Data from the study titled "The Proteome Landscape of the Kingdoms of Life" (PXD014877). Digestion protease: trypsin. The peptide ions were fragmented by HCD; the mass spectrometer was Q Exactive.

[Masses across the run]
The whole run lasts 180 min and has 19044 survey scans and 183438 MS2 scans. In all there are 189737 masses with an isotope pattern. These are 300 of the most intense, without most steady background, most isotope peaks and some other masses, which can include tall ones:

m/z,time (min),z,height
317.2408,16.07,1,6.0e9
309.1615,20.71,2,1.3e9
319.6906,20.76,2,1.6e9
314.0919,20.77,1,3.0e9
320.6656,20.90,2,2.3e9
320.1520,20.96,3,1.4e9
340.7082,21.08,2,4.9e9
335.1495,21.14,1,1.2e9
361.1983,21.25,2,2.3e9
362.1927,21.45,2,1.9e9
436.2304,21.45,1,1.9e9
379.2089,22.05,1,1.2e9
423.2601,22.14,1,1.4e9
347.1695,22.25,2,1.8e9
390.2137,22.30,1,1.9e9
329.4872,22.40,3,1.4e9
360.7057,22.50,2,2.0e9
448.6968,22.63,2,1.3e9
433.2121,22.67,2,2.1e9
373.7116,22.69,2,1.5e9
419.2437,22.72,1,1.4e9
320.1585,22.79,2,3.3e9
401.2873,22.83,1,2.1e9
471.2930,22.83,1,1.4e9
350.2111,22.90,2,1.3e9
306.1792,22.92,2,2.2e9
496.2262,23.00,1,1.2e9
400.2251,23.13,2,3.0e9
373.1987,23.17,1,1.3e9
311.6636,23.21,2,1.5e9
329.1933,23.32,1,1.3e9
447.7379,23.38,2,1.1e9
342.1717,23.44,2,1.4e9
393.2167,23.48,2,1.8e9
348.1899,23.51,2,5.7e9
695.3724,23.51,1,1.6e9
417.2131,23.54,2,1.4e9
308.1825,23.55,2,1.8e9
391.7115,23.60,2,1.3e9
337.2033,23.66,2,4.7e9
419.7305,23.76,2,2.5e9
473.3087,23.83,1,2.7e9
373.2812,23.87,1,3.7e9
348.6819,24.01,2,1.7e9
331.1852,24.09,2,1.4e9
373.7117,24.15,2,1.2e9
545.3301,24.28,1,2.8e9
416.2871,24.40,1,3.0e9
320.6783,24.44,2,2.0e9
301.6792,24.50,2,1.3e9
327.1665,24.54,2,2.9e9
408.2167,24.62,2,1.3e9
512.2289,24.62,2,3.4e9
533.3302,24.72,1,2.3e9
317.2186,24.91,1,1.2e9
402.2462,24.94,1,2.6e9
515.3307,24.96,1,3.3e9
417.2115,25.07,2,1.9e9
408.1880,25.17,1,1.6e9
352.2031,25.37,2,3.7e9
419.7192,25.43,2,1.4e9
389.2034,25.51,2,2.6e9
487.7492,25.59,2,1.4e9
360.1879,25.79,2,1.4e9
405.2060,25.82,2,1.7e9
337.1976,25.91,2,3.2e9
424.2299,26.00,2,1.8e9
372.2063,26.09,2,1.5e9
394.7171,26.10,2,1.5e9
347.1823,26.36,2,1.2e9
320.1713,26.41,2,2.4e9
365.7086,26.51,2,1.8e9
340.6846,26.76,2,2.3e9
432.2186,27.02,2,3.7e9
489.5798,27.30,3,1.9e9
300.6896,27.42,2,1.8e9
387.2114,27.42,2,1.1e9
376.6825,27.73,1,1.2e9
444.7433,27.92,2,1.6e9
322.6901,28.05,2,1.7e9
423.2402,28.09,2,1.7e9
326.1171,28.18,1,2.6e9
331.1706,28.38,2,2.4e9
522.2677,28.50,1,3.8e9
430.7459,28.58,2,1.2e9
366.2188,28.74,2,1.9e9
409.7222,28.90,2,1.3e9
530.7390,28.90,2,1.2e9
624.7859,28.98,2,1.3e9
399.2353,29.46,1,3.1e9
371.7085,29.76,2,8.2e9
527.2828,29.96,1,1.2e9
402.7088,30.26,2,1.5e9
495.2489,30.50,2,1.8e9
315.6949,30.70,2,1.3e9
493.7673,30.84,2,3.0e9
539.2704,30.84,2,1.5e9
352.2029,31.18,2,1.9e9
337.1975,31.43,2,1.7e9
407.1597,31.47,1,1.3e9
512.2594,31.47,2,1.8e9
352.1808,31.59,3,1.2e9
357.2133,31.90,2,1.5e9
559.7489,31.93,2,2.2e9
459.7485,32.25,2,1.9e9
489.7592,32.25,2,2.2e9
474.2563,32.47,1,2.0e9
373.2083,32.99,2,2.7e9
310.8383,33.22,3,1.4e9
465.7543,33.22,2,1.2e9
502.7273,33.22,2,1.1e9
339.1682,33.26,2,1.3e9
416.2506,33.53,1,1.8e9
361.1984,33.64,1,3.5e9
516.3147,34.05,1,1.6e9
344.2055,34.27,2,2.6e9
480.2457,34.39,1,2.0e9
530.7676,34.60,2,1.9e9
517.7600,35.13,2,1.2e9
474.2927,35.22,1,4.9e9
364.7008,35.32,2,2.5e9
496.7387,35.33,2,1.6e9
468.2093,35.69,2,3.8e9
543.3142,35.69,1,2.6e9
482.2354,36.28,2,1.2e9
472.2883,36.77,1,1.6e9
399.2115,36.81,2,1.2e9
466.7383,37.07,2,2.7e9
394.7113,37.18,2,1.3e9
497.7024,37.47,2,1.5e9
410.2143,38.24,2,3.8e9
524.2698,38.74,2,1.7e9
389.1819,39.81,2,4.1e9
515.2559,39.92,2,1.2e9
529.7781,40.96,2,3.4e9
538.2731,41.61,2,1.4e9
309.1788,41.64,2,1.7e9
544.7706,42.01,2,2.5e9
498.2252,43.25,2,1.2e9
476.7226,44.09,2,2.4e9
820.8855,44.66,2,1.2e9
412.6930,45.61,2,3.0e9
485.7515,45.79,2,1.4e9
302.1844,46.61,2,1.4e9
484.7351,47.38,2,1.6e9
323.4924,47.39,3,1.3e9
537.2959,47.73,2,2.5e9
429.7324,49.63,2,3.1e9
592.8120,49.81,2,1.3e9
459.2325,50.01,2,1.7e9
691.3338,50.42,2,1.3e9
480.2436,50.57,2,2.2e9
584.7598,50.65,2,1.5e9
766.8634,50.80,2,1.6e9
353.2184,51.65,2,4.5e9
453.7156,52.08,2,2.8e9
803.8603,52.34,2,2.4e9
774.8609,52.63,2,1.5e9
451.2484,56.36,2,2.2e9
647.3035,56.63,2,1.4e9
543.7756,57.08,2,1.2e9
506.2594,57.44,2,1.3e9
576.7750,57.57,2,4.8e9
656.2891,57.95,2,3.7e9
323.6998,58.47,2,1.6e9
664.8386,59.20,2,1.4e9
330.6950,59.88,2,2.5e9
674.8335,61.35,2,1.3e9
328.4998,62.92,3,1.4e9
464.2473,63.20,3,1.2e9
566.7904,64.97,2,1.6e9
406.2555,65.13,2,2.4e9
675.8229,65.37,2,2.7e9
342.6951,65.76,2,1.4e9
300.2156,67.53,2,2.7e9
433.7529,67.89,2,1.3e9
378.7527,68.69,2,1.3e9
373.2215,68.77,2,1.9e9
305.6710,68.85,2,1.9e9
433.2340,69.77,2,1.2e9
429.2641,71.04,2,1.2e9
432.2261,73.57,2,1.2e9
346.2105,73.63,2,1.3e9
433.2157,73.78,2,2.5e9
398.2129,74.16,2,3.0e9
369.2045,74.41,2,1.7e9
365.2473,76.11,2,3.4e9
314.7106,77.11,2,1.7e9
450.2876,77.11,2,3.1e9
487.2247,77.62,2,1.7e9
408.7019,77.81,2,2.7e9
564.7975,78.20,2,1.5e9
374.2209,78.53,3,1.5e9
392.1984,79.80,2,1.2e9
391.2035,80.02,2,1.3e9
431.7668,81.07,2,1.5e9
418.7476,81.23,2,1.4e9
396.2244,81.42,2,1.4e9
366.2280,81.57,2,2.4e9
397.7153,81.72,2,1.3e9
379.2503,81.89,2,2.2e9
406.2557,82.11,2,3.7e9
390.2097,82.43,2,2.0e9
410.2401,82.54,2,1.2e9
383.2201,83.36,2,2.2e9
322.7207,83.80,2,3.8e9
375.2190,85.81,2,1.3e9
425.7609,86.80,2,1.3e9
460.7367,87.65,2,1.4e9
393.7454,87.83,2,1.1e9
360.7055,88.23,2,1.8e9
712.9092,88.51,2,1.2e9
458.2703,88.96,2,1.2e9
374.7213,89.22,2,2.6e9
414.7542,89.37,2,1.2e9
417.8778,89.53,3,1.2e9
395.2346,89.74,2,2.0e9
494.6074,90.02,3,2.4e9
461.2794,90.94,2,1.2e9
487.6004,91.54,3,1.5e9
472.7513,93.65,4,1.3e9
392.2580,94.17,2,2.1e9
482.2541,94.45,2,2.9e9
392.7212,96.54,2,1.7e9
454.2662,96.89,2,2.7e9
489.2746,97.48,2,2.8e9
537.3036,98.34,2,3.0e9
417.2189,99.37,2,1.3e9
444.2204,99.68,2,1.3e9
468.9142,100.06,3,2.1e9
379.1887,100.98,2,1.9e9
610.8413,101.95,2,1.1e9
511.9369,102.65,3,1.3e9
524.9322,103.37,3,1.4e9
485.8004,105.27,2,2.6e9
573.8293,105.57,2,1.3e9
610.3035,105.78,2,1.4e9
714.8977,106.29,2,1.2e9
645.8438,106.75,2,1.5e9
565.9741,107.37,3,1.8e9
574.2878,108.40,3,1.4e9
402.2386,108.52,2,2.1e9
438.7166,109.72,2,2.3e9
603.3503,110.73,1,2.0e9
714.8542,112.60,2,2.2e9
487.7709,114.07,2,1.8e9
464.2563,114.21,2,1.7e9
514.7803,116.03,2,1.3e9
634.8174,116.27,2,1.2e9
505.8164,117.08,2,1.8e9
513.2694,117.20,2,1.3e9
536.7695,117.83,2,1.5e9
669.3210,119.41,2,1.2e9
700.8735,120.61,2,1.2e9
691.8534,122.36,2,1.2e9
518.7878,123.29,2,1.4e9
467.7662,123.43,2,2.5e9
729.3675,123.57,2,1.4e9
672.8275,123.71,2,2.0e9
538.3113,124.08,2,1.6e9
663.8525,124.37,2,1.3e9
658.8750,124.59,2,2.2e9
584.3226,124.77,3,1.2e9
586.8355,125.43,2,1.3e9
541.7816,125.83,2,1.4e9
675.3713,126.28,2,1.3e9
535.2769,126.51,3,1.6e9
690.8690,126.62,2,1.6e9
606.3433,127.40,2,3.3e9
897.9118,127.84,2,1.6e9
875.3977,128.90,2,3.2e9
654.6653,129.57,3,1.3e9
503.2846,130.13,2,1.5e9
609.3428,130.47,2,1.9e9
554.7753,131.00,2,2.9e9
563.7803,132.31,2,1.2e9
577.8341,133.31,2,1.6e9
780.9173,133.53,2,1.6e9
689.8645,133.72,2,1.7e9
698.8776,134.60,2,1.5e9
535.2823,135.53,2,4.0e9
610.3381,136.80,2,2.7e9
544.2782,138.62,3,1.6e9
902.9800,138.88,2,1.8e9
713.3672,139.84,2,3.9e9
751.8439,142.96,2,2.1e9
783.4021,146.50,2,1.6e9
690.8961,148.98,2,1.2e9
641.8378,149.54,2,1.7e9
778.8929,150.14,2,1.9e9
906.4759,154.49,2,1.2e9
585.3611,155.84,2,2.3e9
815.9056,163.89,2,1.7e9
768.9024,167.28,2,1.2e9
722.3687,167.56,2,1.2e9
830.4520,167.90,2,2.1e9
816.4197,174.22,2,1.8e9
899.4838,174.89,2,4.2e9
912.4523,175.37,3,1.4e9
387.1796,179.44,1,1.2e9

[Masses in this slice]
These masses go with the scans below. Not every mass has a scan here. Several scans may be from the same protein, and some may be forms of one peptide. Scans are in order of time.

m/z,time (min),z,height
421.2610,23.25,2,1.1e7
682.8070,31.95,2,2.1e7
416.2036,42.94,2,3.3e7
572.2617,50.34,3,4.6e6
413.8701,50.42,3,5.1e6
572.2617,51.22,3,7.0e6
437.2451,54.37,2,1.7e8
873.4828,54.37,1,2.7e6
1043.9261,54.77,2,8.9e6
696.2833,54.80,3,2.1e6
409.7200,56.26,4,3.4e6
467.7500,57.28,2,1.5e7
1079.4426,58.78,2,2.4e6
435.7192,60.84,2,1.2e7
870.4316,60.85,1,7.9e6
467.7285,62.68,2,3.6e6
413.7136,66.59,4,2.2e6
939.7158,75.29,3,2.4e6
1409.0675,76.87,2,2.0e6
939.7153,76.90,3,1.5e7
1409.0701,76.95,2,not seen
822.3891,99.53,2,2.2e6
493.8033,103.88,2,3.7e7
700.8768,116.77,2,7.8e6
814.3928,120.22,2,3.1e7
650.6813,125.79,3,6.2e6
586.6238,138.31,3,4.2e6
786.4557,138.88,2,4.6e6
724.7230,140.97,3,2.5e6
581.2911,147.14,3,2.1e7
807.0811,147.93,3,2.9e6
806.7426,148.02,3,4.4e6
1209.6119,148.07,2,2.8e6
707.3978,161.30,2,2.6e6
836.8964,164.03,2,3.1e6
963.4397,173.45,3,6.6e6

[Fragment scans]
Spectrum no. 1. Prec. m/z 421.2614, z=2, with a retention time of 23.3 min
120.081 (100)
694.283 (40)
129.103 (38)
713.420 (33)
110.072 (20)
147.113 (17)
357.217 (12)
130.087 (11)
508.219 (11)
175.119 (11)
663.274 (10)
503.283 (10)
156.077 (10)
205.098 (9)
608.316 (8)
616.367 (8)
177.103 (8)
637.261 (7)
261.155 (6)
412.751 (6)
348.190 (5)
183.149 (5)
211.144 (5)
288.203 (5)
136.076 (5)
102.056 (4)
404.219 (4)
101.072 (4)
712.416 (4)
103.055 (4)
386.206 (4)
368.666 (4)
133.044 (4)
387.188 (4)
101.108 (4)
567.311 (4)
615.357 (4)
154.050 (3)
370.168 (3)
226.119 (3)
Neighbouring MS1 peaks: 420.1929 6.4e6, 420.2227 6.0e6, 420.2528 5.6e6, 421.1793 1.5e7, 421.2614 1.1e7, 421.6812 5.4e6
Peak labels: 101.07 imm(Q), 101.11 a1, 102.06 imm(E), 129.10 y1-H2O, 130.09 y1-NH3, 147.11 y1, 211.14 b4-NH3++, 357.22 y6++, 386.21 y3-H2O, 387.19 y3-NH3, 404.22 y3, 412.75 p-NH3++, 503.28 y4, 567.31 internal-PIVQE, 616.37 y5, 713.42 y6
Potential peptides:
1. KPIVQEK: tentative, 50%
2. KPLVQEK: tentative, 50%

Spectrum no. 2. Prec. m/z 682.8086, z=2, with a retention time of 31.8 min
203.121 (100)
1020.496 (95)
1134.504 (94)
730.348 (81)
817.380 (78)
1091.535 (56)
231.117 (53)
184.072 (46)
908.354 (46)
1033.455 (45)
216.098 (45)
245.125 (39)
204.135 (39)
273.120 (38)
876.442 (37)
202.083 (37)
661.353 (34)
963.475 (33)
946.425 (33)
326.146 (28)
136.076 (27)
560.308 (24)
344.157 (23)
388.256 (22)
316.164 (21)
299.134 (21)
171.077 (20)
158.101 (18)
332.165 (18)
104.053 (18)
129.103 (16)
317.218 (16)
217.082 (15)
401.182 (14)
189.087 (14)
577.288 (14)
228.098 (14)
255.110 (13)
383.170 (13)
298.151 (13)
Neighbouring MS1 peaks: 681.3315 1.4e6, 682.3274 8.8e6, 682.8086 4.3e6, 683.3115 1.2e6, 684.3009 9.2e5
Peak labels: 104.05 imm(M), 203.12 a2, 231.12 b2, 332.17 b3, 344.16 y3-NH3, 401.18 b4-H2O, 730.35 y7, 817.38 y8, 946.43 y9, 1033.46 y10, 1134.50 y11
Potential peptides:
1. MVTSESPQSGGER: good, 90%
Probable co-eluting peptide: GSGAAGSSQTGDALGK (2+), giving 202.08 b3, 204.14 y2, 273.12 b4, 317.22 y3, 388.26 y4, 560.31 y6, 661.35 y7, 876.44 y9, 963.48 y10, 1020.50 y11, 1091.54 y12

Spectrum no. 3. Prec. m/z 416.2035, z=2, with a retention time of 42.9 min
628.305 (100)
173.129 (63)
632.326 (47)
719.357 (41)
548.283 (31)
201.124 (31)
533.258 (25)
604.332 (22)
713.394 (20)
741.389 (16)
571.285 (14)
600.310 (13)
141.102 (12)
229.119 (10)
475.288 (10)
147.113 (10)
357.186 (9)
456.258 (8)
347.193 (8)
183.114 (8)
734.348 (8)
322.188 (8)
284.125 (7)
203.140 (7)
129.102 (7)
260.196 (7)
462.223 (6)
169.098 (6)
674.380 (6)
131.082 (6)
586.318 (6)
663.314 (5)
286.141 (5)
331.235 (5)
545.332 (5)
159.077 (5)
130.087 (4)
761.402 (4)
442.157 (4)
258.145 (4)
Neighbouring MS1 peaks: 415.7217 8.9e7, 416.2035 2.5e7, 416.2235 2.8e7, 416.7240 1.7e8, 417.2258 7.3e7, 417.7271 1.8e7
Peak labels: 141.10 a2, 169.10 b2, 284.13 b3, 322.19 y2, 548.28 y4, 663.31 y5, 734.35 y6
Potential peptides:
1. PADPEFR: tentative, 50%

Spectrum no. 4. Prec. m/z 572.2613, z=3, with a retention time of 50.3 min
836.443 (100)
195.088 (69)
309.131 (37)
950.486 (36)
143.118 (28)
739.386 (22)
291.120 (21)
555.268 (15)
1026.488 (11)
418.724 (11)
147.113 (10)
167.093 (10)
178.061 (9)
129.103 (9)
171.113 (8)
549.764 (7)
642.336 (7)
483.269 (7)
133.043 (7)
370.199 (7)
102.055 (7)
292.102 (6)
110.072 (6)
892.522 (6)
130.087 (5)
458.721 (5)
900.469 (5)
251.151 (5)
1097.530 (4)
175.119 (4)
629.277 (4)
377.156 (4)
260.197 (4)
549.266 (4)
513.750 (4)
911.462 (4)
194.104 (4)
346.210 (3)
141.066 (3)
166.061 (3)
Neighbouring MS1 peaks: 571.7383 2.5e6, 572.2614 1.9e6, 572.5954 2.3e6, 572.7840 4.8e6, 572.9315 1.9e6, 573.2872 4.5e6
Peak labels: 102.06 imm(E), 110.07 imm(H), 129.10 y1-H2O, 130.09 y1-NH3, 133.04 imm(C(cam)), 143.12 a2, 147.11 y1, 171.11 b2, 251.15 internal-IH, 346.21 y3, 483.27 y4, 513.75 y9++, 549.27 y10++, 629.28 y11++, 911.46 y8, 1026.49 y9, 1097.53 y10
Potential peptides:
1. GLGTEC[Carbamidomethyl]ADGEEIHQAK: firm, 99%

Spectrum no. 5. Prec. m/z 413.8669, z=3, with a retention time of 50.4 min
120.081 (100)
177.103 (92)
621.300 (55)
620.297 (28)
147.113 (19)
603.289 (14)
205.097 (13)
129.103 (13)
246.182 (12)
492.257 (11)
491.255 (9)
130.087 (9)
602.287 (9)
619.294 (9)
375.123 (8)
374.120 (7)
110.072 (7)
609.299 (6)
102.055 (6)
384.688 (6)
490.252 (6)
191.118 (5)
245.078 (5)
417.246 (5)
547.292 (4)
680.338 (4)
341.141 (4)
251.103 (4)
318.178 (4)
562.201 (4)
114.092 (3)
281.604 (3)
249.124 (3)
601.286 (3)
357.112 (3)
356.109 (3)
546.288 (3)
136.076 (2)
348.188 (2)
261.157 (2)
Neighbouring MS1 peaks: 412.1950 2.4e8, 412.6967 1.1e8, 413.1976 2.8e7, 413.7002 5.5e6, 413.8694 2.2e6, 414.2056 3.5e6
Peak labels: 110.07 imm(H), 120.08 imm(F), 129.10 y1-H2O, 130.09 y1-NH3, 147.11 y1, 261.16 y2, 281.60 b5++, 318.18 y3, 417.25 y4, 562.20 b5
Potential peptides:
1. DHGHDFLVGNK selected as M+1: fair, 70%

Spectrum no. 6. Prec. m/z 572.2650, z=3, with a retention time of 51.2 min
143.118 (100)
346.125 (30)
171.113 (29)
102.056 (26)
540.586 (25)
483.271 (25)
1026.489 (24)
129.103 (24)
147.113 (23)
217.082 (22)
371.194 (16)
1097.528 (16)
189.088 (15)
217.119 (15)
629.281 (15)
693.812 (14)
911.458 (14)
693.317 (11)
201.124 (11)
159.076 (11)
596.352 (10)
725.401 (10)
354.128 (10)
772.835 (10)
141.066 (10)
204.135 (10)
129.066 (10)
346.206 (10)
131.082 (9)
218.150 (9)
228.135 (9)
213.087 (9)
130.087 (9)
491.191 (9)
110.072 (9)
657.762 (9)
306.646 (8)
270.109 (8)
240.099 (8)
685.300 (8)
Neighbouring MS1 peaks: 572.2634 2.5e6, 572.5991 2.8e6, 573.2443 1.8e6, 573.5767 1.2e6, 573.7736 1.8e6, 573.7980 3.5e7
Same precursor as scan 4. Shared peaks include that scan's b2, y1, y3, y4, y8, y9, y10 and y11++.
Peak labels: 102.06 imm(E), 110.07 imm(H), 129.10 y1-H2O, 130.09 y1-NH3, 131.08 internal-GT-CO, 141.07 internal-GT-H2O, 143.12 a2, 147.11 y1, 159.08 internal-GT, 171.11 b2, 201.12 y2-NH3, 218.15 y2, 228.14 b3, 346.21 y3, 483.27 y4, 596.35 y5, 629.28 y11++, 693.81 y12++, 725.40 y6, 772.84 y14++, 911.46 y8, 1026.49 y9, 1097.53 y10
Potential peptides:
1. GLGTEC[Carbamidomethyl]ADGEEIHQAK: good, 90%

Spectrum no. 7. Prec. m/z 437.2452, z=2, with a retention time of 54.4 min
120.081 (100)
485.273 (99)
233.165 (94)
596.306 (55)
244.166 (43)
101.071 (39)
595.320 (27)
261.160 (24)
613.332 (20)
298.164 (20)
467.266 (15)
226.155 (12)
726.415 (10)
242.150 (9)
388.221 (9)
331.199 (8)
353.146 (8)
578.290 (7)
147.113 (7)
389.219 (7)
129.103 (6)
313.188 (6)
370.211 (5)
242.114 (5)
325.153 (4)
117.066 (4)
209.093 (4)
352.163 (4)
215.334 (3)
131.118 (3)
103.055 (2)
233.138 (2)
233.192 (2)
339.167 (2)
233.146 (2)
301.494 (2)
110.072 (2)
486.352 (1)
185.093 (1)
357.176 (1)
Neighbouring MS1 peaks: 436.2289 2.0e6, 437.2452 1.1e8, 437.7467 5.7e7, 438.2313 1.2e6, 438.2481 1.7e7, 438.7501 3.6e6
Peak labels: 101.07 imm(Q), 120.08 imm(F), 129.10 y1-H2O, 147.11 y1, 185.09 internal-SP, 226.16 y2-H2O, 233.17 a2, 242.11 internal-PGS, 242.15 internal-LQ, 244.17 y2, 261.16 b2, 298.16 y6-H2O++, 313.19 y3-H2O, 331.20 y3, 339.17 internal-PGSP, 370.21 y4-H2O, 388.22 y4, 389.22 b3, 467.27 y5-H2O, 485.27 y5, 595.32 y6-H2O, 596.31 y6-NH3, 613.33 y6, 726.42 y7
Potential peptides:
1. FLQPGSPK: firm, 99%

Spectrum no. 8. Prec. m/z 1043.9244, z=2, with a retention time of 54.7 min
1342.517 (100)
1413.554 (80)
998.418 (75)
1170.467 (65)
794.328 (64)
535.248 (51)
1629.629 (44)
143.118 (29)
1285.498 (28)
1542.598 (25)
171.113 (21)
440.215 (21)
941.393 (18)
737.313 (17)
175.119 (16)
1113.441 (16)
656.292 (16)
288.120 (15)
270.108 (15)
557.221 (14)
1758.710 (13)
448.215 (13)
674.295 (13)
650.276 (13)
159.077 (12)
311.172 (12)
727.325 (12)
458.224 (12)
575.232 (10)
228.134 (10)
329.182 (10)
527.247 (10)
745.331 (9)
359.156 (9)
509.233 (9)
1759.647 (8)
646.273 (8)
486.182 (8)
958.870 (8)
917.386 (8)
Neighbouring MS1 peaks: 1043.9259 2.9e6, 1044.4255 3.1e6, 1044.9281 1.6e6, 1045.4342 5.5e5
Peak labels: 143.12 a2, 159.08 internal-GT, 171.11 b2, 175.12 y1, 228.13 b3, 270.11 internal-GTE-H2O, 288.12 internal-GTE, 311.17 b4-H2O, 329.18 b4, 440.22 b5-H2O, 448.22 y4, 458.22 b5, 527.25 b6-H2O, 535.25 y5, 557.22 y11++, 650.28 y6, 656.29 b7-H2O, 674.30 b7, 727.33 b8-H2O, 737.31 y7, 745.33 b8, 794.33 y8, 917.39 b10, 941.39 y9, 958.87 y20++, 998.42 y10, 1113.44 y11, 1170.47 y12, 1285.50 y13, 1342.52 y14, 1413.55 y15, 1542.60 y16, 1629.63 y17
Potential peptides:
1. AVGTESEAGDGDGFGSDSGSER: firm, 99%

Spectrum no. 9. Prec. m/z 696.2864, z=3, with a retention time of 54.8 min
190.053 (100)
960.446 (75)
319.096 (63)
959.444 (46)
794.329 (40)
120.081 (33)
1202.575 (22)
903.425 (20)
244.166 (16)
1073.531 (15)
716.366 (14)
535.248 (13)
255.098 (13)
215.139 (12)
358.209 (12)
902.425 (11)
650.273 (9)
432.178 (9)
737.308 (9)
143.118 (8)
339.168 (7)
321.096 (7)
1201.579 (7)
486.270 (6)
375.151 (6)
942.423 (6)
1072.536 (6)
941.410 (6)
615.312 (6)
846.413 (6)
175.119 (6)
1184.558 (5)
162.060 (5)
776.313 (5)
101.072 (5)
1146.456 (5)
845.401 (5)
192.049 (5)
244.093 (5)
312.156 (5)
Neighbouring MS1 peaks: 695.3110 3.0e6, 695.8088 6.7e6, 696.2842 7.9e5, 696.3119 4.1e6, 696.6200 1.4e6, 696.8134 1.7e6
Same neutral mass as scan 8, at another charge and at about the same time. Shared peaks include scan 8's y1, y5, y6, y7 and y8.
Peak labels: 120.08 imm(F), 143.12 a2, 175.12 y1, 244.09 internal-AGD, 375.15 internal-GTES, 535.25 y5, 650.27 y6, 737.31 y7, 776.31 y8-H2O, 794.33 y8, 1146.46 b13
Potential peptides:
1. AVGTESEAGDGDGFGSDSGSER: good, 90%

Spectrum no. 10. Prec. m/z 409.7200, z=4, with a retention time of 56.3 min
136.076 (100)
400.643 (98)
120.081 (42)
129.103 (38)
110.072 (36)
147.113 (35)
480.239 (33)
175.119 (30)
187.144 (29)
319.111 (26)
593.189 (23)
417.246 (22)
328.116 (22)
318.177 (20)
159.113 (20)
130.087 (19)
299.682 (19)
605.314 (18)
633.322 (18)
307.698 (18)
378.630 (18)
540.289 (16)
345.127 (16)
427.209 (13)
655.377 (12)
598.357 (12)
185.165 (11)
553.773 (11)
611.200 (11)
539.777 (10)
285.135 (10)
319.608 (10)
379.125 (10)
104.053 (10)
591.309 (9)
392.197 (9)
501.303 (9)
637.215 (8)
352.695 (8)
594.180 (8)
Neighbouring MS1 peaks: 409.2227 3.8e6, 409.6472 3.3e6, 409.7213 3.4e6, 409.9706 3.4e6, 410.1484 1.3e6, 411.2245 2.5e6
Peak labels: 110.07 imm(H), 120.08 imm(F), 129.10 y1-H2O, 130.09 y1-NH3, 147.11 y1, 185.17 a2, 318.18 y3, 417.25 y4, 480.24 b8++, 553.77 b9++
Potential peptides:
1. VLK[Carbamidomethyl]DHGHDFLVGNK: speculative, 15%
2. VLKDHGH[Carbamidomethyl]DFLVGNK: speculative, 10%
3. VLKDH[Carbamidomethyl]GHDFLVGNK: speculative, 10%

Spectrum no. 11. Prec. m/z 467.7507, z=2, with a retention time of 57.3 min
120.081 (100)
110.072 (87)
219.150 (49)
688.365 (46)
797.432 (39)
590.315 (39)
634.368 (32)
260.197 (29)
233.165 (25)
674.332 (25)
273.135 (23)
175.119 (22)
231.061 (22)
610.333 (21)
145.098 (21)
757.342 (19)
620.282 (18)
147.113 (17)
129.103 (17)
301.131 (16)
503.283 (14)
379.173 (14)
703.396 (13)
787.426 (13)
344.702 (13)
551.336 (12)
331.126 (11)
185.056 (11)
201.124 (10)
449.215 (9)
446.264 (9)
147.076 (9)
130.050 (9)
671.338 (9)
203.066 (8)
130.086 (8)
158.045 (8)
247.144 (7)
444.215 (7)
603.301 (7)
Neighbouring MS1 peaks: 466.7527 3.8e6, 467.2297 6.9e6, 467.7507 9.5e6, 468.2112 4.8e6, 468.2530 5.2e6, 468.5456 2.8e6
Peak labels: 110.07 imm(H), 120.08 imm(F), 175.12 y1, 273.14 a2, 301.13 b2, 634.37 y5, 797.43 y6
Potential peptides:
1. HYQAFLR: good, 90%

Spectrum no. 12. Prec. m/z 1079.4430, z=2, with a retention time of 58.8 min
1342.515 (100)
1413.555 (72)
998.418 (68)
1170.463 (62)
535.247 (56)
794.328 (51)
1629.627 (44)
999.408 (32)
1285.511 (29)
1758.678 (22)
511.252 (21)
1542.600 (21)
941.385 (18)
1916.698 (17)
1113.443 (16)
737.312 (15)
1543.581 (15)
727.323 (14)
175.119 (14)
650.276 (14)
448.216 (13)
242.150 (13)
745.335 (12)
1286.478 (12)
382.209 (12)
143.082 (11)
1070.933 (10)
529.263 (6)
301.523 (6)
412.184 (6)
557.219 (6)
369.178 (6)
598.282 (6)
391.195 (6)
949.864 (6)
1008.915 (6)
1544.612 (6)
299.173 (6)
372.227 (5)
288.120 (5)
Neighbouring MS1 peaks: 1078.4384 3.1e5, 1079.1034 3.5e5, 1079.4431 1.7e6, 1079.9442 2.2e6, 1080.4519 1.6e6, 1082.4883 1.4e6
Relative to scan 9, the neutral mass is about 71.03 Da heavier. The peaks in common include that scan's y1, y5, y6, y7 and y8.
Peak labels: 143.08 b2, 175.12 y1, 242.15 b3, 288.12 internal-GTE, 299.17 b4, 382.21 b5-H2O, 391.20 y3, 448.22 y4, 511.25 b6-H2O, 529.26 b6, 535.25 y5, 557.22 y11++, 598.28 b7-H2O, 650.28 y6, 727.32 b8-H2O, 737.31 y7, 745.34 b8, 794.33 y8, 941.39 y9, 949.86 y20-H2O++, 998.42 y10, 999.41 y21-H2O++, 1070.93 p-NH3++, 1113.44 y11, 1170.46 y12, 1285.51 y13, 1342.52 y14, 1413.56 y15, 1542.60 y16, 1629.63 y17, 1758.68 y18
Potential peptides:
1. AAVGTESEAGDGDGFGSDSGSER: firm, 99%

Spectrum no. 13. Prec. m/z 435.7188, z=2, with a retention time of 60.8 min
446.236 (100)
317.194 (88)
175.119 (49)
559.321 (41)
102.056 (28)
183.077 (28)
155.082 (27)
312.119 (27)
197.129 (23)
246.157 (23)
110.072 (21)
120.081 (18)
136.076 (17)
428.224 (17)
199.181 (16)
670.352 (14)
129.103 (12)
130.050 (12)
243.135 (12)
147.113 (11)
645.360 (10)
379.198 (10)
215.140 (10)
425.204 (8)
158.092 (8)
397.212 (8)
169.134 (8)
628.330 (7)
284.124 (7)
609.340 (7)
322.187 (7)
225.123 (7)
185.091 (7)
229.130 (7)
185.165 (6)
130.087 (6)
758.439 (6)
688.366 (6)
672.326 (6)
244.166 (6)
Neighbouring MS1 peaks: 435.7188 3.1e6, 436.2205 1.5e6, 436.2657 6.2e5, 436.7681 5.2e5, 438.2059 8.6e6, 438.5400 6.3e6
Peak labels: 102.06 imm(E), 155.08 a2, 158.09 y1-NH3, 175.12 y1, 183.08 b2, 215.14 internal-EL-CO, 225.12 internal-EL-H2O, 229.13 y2-NH3, 243.14 internal-EL, 246.16 y2, 284.12 a3, 312.12 b3, 317.19 y3, 397.21 a4, 425.20 b4, 428.22 y4-H2O, 446.24 y4, 559.32 y5, 670.35 y6-H2O, 688.37 y6
Potential peptides:
1. [Gln->pyro-Glu]-QAELEAAR: firm, 99%

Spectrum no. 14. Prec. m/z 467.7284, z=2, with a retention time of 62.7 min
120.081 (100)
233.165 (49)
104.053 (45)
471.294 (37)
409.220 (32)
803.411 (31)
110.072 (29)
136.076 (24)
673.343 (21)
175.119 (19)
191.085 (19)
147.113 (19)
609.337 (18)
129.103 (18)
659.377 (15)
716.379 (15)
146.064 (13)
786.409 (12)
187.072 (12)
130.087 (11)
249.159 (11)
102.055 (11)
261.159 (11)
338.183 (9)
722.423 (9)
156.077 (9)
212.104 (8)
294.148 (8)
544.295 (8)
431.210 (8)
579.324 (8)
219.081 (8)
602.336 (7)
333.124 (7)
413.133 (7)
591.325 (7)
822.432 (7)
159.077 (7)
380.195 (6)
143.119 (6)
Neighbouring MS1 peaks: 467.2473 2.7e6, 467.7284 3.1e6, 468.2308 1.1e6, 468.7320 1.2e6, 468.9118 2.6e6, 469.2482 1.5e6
Peak labels: 104.05 imm(M), 129.10 y1-H2O, 130.09 y1-NH3, 147.11 y1, 191.09 a2, 219.08 b2, 333.12 b3, 471.29 y4, 602.34 y5, 716.38 y6, 803.41 y7
Potential peptides:
1. MSNMPNIK: firm, 99%

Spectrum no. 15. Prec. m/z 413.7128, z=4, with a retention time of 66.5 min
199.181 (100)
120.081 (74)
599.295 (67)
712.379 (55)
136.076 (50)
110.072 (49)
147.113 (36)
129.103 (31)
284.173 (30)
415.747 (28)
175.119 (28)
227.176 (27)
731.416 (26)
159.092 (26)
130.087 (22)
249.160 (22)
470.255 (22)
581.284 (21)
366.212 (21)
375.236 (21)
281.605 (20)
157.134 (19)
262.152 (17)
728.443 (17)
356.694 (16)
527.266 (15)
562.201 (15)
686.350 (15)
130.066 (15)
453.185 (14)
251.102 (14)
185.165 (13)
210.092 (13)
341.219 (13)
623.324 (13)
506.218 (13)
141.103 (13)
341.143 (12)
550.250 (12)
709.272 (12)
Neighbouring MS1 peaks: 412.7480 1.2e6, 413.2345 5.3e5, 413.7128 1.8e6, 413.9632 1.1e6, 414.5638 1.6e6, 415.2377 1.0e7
Peak labels: 110.07 imm(H), 120.08 imm(F), 175.12 y1, 262.15 y2, 281.61 b5++, 366.21 y6++, 375.24 y3, 415.75 y7++, 562.20 b5, 709.27 b6, 731.42 y6
Potential peptides:
1. DHGHDFLVGNK[Carbamidomethyl]LSR: fair, 70%

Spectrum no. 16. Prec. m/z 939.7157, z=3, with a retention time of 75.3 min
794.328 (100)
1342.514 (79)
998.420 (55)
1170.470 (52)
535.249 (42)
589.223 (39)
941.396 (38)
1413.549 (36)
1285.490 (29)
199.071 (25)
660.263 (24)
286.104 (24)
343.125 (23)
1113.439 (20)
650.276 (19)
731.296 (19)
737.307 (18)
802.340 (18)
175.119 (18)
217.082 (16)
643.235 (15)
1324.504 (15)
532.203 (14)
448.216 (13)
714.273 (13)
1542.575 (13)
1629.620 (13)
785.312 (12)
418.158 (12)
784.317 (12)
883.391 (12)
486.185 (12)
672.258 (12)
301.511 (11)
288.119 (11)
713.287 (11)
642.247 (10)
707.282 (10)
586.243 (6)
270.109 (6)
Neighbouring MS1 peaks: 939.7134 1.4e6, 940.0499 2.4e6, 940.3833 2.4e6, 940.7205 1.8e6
Relative to scan 12, the neutral mass is about 659.25 Da heavier. The peaks in common include scan 12's y9, y10, y11, y12, y13, y14, y15 and y17. Moved by the same mass: scan 12's b2 to 802.34 (b10 here).
Peak labels: 175.12 y1, 199.07 b2-H2O, 217.08 b2, 270.11 internal-GTE-H2O, 286.10 b3-H2O, 288.12 internal-GTE, 343.13 b4-H2O, 418.16 b5, 448.22 y4, 532.20 b6, 535.25 y5, 589.22 b7, 642.25 b8-H2O, 643.24 b8-NH3, 650.28 y6, 660.26 b8, 707.28 y15++, 713.29 b9-H2O, 714.27 b9-NH3, 731.30 b9, 737.31 y7, 784.32 b10-H2O, 785.31 b10-NH3, 794.33 y8, 802.34 b10, 883.39 b11-H2O, 941.40 y9, 998.42 y10, 1113.44 y11, 1170.47 y12, 1285.49 y13, 1324.50 y14-H2O, 1342.51 y14, 1413.55 y15, 1629.62 y17
Potential peptides:
1. [Acetyl]-SSSGGNGAAAVGTESEAGDGDGFGSDSGSER: firm, 99%

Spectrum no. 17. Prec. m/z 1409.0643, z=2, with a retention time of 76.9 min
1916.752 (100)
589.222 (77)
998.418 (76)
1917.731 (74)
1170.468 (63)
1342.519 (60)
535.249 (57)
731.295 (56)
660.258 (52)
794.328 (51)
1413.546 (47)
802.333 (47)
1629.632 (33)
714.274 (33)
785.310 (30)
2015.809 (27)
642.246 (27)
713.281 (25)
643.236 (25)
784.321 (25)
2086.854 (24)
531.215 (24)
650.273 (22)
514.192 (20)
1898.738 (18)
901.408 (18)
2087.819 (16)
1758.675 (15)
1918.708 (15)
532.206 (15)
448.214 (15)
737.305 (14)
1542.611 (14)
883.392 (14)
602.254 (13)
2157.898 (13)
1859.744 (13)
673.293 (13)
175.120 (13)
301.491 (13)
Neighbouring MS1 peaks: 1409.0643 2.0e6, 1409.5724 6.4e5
Same neutral mass as scan 16, at another charge, but 2 min later. Recurring here: that scan's y6, y7, y8, y10, y12, y14, y15 and y17.
Peak labels: 175.12 y1, 448.21 y4, 514.19 b6-H2O, 532.21 b6, 535.25 y5, 589.22 b7, 642.25 b8-H2O, 643.24 b8-NH3, 650.27 y6, 660.26 b8, 713.28 b9-H2O, 714.27 b9-NH3, 731.30 b9, 737.31 y7, 784.32 b10-H2O, 785.31 b10-NH3, 794.33 y8, 802.33 b10, 883.39 b11-H2O, 901.41 b11, 998.42 y10, 1170.47 y12, 1342.52 y14, 1413.55 y15, 1542.61 y16, 1629.63 y17, 1758.68 y18, 1859.74 y19, 1898.74 y20-H2O, 1916.75 y20, 2015.81 y21, 2086.85 y22, 2157.90 y23
Potential peptides:
1. [Acetyl]-SSSGGNGAAAVGTESEAGDGDGFGSDSGSER: firm, 99%

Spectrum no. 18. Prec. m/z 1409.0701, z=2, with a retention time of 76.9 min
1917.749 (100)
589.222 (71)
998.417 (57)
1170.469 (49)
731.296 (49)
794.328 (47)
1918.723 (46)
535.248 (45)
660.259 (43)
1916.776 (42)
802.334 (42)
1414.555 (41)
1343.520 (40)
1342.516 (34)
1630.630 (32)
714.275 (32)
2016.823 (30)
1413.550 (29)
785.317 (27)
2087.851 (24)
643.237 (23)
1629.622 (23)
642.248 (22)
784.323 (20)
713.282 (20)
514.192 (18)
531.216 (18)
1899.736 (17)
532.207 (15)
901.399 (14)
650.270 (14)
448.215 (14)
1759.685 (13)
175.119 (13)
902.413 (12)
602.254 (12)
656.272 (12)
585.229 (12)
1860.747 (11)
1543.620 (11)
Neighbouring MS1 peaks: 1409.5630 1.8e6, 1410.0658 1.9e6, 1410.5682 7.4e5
The same neutral mass as scan 16, at another charge, but 2 min later. Shared peaks include that scan's y5, y6, y8, y10, y12, y14, y15 and y17.
Peak labels: 175.12 y1, 448.22 y4, 514.19 b6-H2O, 535.25 y5, 589.22 b7, 642.25 b8-H2O, 643.24 b8-NH3, 650.27 y6, 660.26 b8, 713.28 b9-H2O, 714.28 b9-NH3, 731.30 b9, 784.32 b10-H2O, 794.33 y8, 802.33 b10, 901.40 b11, 998.42 y10, 1170.47 y12, 1342.52 y14, 1343.52 y14 M+1, 1413.55 y15, 1414.56 y15 M+1, 1629.62 y17, 1630.63 y17 M+1
Potential peptides:
1. [Acetyl]-SSSGGNGAAAVGTESEAGDGDGFGSDSGSER: firm, 99%

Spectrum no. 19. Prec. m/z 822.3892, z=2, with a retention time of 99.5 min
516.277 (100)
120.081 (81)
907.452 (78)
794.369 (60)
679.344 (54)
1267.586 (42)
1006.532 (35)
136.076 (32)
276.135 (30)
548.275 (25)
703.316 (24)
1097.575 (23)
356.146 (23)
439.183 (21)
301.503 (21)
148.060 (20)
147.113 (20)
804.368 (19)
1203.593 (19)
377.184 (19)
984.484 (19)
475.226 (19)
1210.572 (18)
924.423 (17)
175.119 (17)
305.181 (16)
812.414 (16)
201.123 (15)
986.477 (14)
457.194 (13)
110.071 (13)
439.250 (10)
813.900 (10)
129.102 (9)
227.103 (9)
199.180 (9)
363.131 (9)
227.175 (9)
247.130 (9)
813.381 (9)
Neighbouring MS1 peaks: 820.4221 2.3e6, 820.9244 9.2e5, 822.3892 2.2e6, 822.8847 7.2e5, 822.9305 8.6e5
Peak labels: 120.08 imm(F), 129.10 y1-H2O, 136.08 imm(Y), 147.11 y1, 201.12 y2-NH3, 276.14 b3, 305.18 y3, 363.13 internal-TGGM[Oxidation], 377.18 b4, 475.23 internal-M[Oxidation]VID, 516.28 y5, 679.34 y6, 794.37 y7, 813.38 p-H2O++, 907.45 y8, 1006.53 y9, 1210.57 y11, 1267.59 y12
Potential peptides:
1. AGFTGGM[Oxidation]VIDYPNSAK: firm, 99%

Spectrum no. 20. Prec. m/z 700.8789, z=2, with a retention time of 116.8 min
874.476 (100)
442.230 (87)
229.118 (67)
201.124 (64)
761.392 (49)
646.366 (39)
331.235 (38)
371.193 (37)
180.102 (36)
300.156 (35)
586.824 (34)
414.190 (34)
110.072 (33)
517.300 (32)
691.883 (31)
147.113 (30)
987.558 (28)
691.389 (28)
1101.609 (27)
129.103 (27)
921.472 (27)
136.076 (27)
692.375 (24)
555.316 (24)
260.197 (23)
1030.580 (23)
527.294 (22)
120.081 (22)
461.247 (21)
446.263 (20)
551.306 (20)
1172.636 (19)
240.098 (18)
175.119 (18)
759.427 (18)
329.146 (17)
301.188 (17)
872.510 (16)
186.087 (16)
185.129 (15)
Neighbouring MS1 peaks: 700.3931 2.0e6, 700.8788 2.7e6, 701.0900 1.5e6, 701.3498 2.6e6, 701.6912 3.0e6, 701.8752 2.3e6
Peak labels: 175.12 y1, 185.13 internal-LA, 186.09 internal-AN, 201.12 a2, 229.12 b2, 300.16 b3, 461.25 y4, 551.31 y9++, 586.82 y10++, 646.37 y5, 761.39 y6, 874.48 y7, 987.56 y8, 1101.61 y9, 1172.64 y10
Potential peptides:
1. DLANILDK[Carbamidomethyl]ATNR: fair, 75%

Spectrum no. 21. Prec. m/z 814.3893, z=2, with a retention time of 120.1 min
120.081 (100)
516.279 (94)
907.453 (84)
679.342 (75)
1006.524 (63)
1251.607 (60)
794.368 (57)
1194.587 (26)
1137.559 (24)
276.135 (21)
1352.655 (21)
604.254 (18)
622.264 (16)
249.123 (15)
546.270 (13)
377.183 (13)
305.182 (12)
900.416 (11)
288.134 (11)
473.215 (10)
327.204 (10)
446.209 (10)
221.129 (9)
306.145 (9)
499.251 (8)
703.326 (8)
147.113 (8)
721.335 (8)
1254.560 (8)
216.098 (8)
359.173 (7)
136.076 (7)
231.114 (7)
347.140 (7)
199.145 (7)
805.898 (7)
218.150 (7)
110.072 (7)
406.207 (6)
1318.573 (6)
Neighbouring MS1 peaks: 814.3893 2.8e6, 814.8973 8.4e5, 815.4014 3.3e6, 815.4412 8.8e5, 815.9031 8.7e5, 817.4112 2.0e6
Relative to scan 19, the neutral mass is about 16.00 Da lighter. Shared peaks include that scan's b4, y1, y3, y5, y6, y7, y8 and y9. Moved by the same mass: scan 19's y11 to 1194.59, y12 to 1251.61.
Peak labels: 120.08 imm(F), 136.08 imm(Y), 147.11 y1, 216.10 internal-TGG, 218.15 y2, 221.13 internal-FT-CO, 231.11 internal-FT-H2O, 249.12 internal-FT, 276.14 b3, 288.13 internal-GFT-H2O, 305.18 y3, 306.15 internal-GFT, 347.14 internal-TGGM, 359.17 b4-H2O, 377.18 b4, 473.22 b6-H2O, 499.25 y5-NH3, 516.28 y5, 604.25 b7-H2O, 622.26 b7, 679.34 y6, 703.33 b8-H2O, 721.34 b8, 794.37 y7, 907.45 y8, 1006.52 y9, 1137.56 y10, 1194.59 y11, 1251.61 y12, 1352.66 y13
Potential peptides:
1. AGFTGGMVIDYPNSAK: firm, 99%

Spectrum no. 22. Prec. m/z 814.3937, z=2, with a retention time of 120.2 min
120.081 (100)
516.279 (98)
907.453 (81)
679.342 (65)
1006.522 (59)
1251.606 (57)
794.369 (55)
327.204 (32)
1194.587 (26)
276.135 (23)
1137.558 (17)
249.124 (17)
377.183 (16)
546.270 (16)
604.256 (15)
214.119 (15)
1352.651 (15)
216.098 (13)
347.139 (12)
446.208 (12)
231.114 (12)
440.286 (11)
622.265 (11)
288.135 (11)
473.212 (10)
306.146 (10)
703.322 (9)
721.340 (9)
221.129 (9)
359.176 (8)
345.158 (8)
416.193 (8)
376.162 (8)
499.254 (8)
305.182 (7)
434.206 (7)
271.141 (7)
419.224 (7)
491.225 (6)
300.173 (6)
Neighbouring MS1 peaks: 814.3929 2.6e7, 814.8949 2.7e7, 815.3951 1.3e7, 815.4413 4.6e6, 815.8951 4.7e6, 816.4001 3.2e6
The same precursor as scan 21 and at about the same time. The peaks in common include scan 21's y6, y7, y8, y9, y10, y11, y12 and y13.
Peak labels: 120.08 imm(F), 216.10 internal-TGG, 221.13 internal-FT-CO, 231.11 internal-FT-H2O, 249.12 internal-FT, 276.14 b3, 288.14 internal-GFT-H2O, 305.18 y3, 306.15 internal-GFT, 345.16 internal-GGMV, 347.14 internal-TGGM, 359.18 b4-H2O, 377.18 b4, 416.19 b5-H2O, 419.22 y4, 434.21 b5, 473.21 b6-H2O, 491.23 b6, 499.25 y5-NH3, 516.28 y5, 604.26 b7-H2O, 622.27 b7, 679.34 y6, 703.32 b8-H2O, 721.34 b8, 794.37 y7, 907.45 y8, 1006.52 y9, 1137.56 y10, 1194.59 y11, 1251.61 y12, 1352.65 y13
Potential peptides:
1. AGFTGGMVIDYPNSAK: firm, 99%

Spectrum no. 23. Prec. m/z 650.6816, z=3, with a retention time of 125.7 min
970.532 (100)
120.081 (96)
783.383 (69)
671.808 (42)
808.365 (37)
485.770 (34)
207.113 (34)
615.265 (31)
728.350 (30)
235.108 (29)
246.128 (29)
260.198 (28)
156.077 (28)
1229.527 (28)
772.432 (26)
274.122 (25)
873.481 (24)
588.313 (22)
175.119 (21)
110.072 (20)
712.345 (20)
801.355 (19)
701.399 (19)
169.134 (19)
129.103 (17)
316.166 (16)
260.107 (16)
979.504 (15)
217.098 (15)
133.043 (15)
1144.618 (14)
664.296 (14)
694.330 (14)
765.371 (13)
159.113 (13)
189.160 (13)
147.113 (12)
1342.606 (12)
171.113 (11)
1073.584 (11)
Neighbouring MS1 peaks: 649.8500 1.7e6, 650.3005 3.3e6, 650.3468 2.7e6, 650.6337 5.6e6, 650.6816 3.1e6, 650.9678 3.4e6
Peak labels: 110.07 imm(H), 175.12 y1, 485.77 y9++, 588.31 y5, 694.33 b7-H2O, 701.40 y6, 712.35 b7, 765.37 b8-H2O, 772.43 y7, 783.38 b8, 873.48 y8, 970.53 y9, 979.50 b10
Potential peptides:
1. MHSLATAAPVPTALAQVDR selected as M+1: good, 90%

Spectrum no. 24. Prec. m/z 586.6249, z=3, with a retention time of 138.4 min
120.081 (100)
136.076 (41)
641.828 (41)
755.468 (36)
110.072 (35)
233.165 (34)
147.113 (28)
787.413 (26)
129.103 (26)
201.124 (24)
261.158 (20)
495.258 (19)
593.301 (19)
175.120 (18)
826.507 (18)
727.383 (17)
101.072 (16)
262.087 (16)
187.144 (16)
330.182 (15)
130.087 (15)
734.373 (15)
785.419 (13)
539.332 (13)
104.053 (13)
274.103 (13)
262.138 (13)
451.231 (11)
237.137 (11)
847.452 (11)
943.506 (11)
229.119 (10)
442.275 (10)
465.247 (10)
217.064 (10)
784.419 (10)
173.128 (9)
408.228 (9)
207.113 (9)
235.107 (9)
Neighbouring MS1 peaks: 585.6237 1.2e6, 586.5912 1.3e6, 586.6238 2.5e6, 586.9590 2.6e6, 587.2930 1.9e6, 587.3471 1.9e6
Peak labels: 104.05 imm(M), 110.07 imm(H), 129.10 y1-H2O, 130.09 y1-NH3, 147.11 y1, 262.09 b2, 262.14 y2, 593.30 y10++, 641.83 y11++, 734.37 y6, 847.45 y7
Potential peptides:
1. M[Oxidation]NTLPSNHLLDLMDK: firm, 99%

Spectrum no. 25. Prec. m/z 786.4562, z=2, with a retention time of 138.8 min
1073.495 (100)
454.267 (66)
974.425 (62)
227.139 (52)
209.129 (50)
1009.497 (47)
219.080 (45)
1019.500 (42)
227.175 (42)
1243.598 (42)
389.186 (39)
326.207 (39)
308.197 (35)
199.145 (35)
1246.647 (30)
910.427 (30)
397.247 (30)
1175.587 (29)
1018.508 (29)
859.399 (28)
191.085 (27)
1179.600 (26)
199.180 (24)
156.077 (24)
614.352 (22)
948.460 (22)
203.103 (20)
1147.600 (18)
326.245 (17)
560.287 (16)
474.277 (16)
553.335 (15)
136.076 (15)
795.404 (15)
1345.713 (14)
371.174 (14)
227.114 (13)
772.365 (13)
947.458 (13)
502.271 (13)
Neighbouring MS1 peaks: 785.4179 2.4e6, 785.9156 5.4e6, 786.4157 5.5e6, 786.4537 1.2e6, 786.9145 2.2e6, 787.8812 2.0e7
Peak labels: 199.18 a2, 227.18 b2, 326.25 b3, 614.35 y6, 1147.60 y10, 1246.65 y11, 1345.71 y12
Potential peptides:
1. ILVVEEFKPDALAK: speculative, 30%

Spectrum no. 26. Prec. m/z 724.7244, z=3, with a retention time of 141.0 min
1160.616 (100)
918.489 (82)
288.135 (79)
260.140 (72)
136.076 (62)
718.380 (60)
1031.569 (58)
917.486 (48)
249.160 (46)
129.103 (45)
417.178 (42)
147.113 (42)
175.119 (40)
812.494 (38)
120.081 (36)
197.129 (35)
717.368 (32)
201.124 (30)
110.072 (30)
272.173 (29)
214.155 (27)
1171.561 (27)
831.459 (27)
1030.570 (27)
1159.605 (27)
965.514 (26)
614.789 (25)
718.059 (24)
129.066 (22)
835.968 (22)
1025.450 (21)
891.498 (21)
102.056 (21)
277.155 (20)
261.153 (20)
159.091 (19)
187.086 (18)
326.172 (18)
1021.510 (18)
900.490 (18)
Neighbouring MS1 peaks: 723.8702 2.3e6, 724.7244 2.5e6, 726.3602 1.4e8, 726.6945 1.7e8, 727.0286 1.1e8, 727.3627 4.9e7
Peak labels: 102.06 imm(E), 110.07 imm(H), 129.10 y1-H2O, 147.11 y1, 214.16 a2, 326.17 internal-PLD, 614.79 b11-NH3++, 718.06 p-H2O+++, 718.38 p-NH3+++, 812.49 y7, 835.97 y15++, 900.49 y16++
Potential peptides:
1. QLEEAASHIHEIPLDLINK selected as M+2: good, 90%

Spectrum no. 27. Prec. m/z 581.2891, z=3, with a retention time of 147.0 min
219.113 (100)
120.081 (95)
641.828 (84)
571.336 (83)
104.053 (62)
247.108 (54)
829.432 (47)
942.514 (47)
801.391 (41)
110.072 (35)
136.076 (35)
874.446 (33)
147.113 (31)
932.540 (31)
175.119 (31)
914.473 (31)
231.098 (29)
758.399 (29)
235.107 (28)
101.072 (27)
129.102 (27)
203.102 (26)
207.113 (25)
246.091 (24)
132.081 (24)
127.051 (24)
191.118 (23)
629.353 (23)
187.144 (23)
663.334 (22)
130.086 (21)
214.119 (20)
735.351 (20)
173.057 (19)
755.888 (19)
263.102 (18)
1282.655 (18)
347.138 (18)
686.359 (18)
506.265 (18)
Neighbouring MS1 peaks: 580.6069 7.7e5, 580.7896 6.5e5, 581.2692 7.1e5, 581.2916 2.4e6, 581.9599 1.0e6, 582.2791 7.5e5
Peak labels: 104.05 imm(M), 110.07 imm(H), 129.10 y1-H2O, 130.09 y1-NH3, 147.11 y1, 246.09 b2, 347.14 b3, 506.27 y4, 641.83 y11++, 1282.66 y11
Potential peptides:
1. MNTLPSNHLLDLMDK: good, 90%

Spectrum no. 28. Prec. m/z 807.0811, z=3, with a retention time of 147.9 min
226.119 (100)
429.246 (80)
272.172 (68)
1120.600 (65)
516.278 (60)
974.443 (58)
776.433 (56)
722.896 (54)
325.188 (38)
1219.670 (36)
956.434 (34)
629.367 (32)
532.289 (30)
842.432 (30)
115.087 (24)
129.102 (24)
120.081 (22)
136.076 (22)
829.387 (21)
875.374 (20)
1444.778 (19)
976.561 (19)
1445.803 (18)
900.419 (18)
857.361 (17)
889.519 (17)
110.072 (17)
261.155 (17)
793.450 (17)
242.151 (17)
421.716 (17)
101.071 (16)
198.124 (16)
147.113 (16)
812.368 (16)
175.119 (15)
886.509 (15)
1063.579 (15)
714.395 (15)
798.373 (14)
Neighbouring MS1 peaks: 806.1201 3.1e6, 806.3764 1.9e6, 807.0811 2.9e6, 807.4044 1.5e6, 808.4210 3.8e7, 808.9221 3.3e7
Peak labels: 101.07 a1, 120.08 imm(F), 129.10 y1-H2O, 147.11 y1, 198.12 internal-PQ-CO, 226.12 internal-PQ, 242.15 b2, 261.16 y3, 325.19 internal-VPQ, 429.25 y5, 516.28 y6, 532.29 y11++, 629.37 y7, 722.90 y15++, 776.43 y8, 857.36 b9-H2O, 875.37 b9, 889.52 y9, 956.43 b10-H2O, 974.44 b10, 976.56 y10, 1063.58 y11, 1120.60 y12, 1219.67 y13, 1444.78 y15
Potential peptides:
1. QISSEEGSGVPQVGSSLFLSPAGGK selected as M+1: firm, 99%

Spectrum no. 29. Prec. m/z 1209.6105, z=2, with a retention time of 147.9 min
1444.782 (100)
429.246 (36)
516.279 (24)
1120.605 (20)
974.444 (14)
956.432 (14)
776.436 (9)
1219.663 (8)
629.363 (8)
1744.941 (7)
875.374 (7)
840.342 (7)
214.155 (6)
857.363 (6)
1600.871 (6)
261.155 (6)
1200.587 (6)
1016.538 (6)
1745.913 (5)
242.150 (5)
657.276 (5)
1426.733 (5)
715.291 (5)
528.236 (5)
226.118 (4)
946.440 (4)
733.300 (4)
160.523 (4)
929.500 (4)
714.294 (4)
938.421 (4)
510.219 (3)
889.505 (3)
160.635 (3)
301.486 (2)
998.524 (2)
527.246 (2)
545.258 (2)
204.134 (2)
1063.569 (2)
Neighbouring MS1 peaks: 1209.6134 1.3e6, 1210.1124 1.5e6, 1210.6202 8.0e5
Peak labels: 204.13 y2, 214.16 a2, 226.12 internal-PQ, 242.15 b2, 261.16 y3, 429.25 y5, 516.28 y6, 527.25 b5-H2O, 528.24 b5-NH3, 545.26 b5, 629.36 y7, 657.28 b6-NH3, 714.29 b7-NH3, 776.44 y8, 857.36 b9-H2O, 875.37 b9, 889.51 y9, 956.43 b10-H2O, 974.44 b10, 1063.57 y11, 1120.61 y12, 1219.66 y13, 1444.78 y15, 1600.87 y17, 1744.94 y19
Potential peptides:
1. QISSEEGSGVPQVGSSLFLSPAGGK: firm, 99%

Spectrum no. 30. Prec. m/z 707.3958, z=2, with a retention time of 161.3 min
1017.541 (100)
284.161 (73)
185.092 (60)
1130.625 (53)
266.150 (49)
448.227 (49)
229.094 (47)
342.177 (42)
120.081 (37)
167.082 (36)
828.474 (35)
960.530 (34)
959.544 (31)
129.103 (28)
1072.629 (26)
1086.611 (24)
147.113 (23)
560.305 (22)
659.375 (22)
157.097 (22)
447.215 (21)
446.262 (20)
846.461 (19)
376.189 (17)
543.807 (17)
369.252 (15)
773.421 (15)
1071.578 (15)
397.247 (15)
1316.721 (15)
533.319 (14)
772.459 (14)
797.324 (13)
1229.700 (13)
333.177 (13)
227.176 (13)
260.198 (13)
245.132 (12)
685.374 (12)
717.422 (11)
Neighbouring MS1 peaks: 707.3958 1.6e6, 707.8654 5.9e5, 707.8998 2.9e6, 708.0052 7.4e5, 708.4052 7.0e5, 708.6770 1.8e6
Peak labels: 120.08 imm(F), 129.10 y1-H2O, 147.11 y1, 157.10 a2, 167.08 b2-H2O, 185.09 b2, 266.15 b3-H2O, 284.16 b3, 342.18 y7-NH3++, 369.25 a4, 397.25 b4, 960.53 y9, 1017.54 y10, 1130.63 y11, 1229.70 y12, 1316.72 y13
Potential peptides:
1. PSVIGFLSGHKGSK: good, 90%
2. NNLLLESLELQK: speculative, 5%

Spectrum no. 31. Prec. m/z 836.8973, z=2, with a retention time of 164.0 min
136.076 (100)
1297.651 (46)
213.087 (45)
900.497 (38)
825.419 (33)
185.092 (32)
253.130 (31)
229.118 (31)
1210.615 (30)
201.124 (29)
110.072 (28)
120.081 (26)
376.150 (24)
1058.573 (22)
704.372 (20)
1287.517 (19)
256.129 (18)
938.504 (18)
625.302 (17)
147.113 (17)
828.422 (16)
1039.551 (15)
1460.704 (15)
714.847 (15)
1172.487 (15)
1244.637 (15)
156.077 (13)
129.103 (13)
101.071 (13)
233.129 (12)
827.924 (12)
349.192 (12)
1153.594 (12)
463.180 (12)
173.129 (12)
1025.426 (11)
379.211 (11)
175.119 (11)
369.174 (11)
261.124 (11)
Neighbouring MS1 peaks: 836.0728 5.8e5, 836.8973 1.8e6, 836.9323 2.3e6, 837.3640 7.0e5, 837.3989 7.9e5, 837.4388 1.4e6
Peak labels: 120.08 imm(F), 129.10 y1-H2O, 136.08 imm(Y), 147.11 y1, 173.13 internal-IS-CO, 185.09 a2, 201.12 internal-IS, 213.09 b2, 261.12 y2-NH3, 349.19 y3, 376.15 b3, 463.18 b4, 625.30 y5, 825.42 y7, 938.50 y8, 1039.55 y9, 1153.59 y10, 1210.62 y11, 1297.65 y12, 1460.70 y13
Potential peptides:
1. DPYSGNTISLFQ[Deamidated]AMK: firm, 98%

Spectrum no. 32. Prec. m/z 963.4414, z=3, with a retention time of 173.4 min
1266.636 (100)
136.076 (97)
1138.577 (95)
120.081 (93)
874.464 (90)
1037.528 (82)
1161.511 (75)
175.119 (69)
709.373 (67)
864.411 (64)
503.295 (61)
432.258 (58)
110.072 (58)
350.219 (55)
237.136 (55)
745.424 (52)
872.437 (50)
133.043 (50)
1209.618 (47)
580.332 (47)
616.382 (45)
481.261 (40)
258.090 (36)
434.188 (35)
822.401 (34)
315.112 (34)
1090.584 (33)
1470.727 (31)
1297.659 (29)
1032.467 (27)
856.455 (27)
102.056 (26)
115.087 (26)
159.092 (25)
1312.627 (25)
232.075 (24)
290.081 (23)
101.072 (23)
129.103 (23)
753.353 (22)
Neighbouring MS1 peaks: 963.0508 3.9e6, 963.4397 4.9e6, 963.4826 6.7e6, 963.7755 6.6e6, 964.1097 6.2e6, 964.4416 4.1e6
Peak labels: 102.06 imm(E), 110.07 imm(H), 120.08 imm(F), 133.04 imm(C(cam)), 136.08 imm(Y), 175.12 y1, 237.14 b2, 258.09 internal-PC[Carbamidomethyl], 290.08 internal-C[Carbamidomethyl]E, 315.11 internal-PC[Carbamidomethyl]G, 350.22 b3, 432.26 y4, 481.26 b4, 503.30 y5, 580.33 b5, 616.38 y6, 709.37 b6, 745.42 y7, 856.46 y8-H2O, 864.41 y16++, 872.44 b7, 874.46 y8, 1032.47 b8, 1037.53 y9, 1138.58 y10, 1161.51 b9, 1209.62 y11, 1266.64 y12, 1470.73 y14
Potential peptides:
1. VHIMVEYC[Carbamidomethyl]EPC[Carbamidomethyl]GFGATYEELASAVR: firm, 99%

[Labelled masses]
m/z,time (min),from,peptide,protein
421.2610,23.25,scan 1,KPIVQEK (I or L uncertain),a variant or close relative of glutathione transferase (A0A8V0XH39)
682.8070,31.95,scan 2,MVTSESPQSGGER,HAUS6
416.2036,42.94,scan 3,PADPEFR (only a guess),"HAUS6, if the peptide is right"
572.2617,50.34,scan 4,GLGTEC[Carbamidomethyl]ADGEEIHQAK,WBSCR22
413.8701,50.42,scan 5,DHGHDFLVGNK selected as M+1 (uncertain),"glutathione transferase (A0A8V0XH39), if the peptide is right"
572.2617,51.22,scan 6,GLGTEC[Carbamidomethyl]ADGEEIHQAK,WBSCR22
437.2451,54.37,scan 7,FLQPGSPK,glutathione transferase (A0A8V0XH39)
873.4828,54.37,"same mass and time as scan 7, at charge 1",FLQPGSPK,glutathione transferase (A0A8V0XH39)
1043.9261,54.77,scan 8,AVGTESEAGDGDGFGSDSGSER,Migration and invasion enhancer 1 (Q5ZIH7)
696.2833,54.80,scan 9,AVGTESEAGDGDGFGSDSGSER,Migration and invasion enhancer 1 (Q5ZIH7)
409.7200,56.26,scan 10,VLK[Carbamidomethyl]DHGHDFLVGNK (only a guess),"glutathione transferase (A0A8V0XH39), if the peptide is right"
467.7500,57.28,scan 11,HYQAFLR,Plec (or a close relative)
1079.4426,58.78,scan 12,AAVGTESEAGDGDGFGSDSGSER,Migration and invasion enhancer 1 (Q5ZIH7)
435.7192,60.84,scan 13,[Gln->pyro-Glu]-QAELEAAR,Plec (or a close relative)
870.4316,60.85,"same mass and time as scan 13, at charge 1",[Gln->pyro-Glu]-QAELEAAR,Plec (or a close relative)
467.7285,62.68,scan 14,MSNMPNIK,glutathione transferase (A0A8V0XH39)
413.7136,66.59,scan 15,DHGHDFLVGNK[Carbamidomethyl]LSR (uncertain),"glutathione transferase (A0A8V0XH39), if the peptide is right"
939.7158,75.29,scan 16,[Acetyl]-SSSGGNGAAAVGTESEAGDGDGFGSDSGSER,Migration and invasion enhancer 1 (Q5ZIH7)
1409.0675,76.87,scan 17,[Acetyl]-SSSGGNGAAAVGTESEAGDGDGFGSDSGSER,Migration and invasion enhancer 1 (Q5ZIH7)
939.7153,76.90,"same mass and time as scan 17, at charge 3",[Acetyl]-SSSGGNGAAAVGTESEAGDGDGFGSDSGSER,Migration and invasion enhancer 1 (Q5ZIH7)
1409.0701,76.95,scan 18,[Acetyl]-SSSGGNGAAAVGTESEAGDGDGFGSDSGSER,Migration and invasion enhancer 1 (Q5ZIH7)
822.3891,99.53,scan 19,AGFTGGM[Oxidation]VIDYPNSAK,WBSCR22
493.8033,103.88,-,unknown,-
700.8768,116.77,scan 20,DLANILDK[Carbamidomethyl]ATNR (uncertain),"a variant or close relative of glutathione transferase (A0A8V0XH39), if the peptide is right"
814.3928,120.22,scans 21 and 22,AGFTGGMVIDYPNSAK,WBSCR22
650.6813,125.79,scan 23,MHSLATAAPVPTALAQVDR selected as M+1,CNOT9
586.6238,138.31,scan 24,M[Oxidation]NTLPSNHLLDLMDK,HAUS6
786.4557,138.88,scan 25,ILVVEEFKPDALAK (only a guess),"glutathione transferase (A0A8V0XH39), if the peptide is right"
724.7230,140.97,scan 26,QLEEAASHIHEIPLDLINK selected as M+2,HAUS6
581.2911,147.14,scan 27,MNTLPSNHLLDLMDK,HAUS6
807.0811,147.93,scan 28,QISSEEGSGVPQVGSSLFLSPAGGK selected as M+1,HAUS6
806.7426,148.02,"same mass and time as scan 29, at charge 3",QISSEEGSGVPQVGSSLFLSPAGGK,HAUS6
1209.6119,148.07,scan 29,QISSEEGSGVPQVGSSLFLSPAGGK,HAUS6
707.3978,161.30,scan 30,PSVIGFLSGHKGSK,-
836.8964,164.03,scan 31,DPYSGNTISLFQ[Deamidated]AMK,Plec
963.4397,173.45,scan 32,VHIMVEYC[Carbamidomethyl]EPC[Carbamidomethyl]GFGATYEELASAVR,Migration and invasion enhancer 1 (Q5ZIH7)

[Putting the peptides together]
- Scans 1, 7 and 14: 3 peptides of glutathione transferase (LOC100859645, A0A8V0XH39) or of its close relatives. Scans 5, 10, 15, 20 and 25 may belong here too.
- Scans 2, 24, 26, 27, 28 and 29: 4 peptides of HAUS augmin like complex subunit 6 (HAUS6, A0A8V0YWI3). These scans cover residues 94-118, 534-546, 722-736 and 894-912 of its 941 residues. Scan 3 may belong here too.
- Scans 4, 6, 19, 21 and 22: 2 peptides of 18S rRNA (guanine-N(7))-methyltransferase (WBSCR22, A0A8V1AMG4). These scans cover residues 186-201 and 220-235 of its 287 residues.
- Scans 8, 9, 12, 16, 17, 18 and 32: 4 peptides of Migration and invasion enhancer 1 (RCJMB04_26b22, Q5ZIH7). These scans cover residues 2-32 and 34-58 of its 126 residues.
- Scans 11, 13 and 31: 3 peptides of Plectin (Plec, Q9QXS1, Mus musculus). These scans cover residues 1077-1083, 2109-2116 and 3582-3596 of its 4691 residues. 2 of the peptides could also come from a close relative.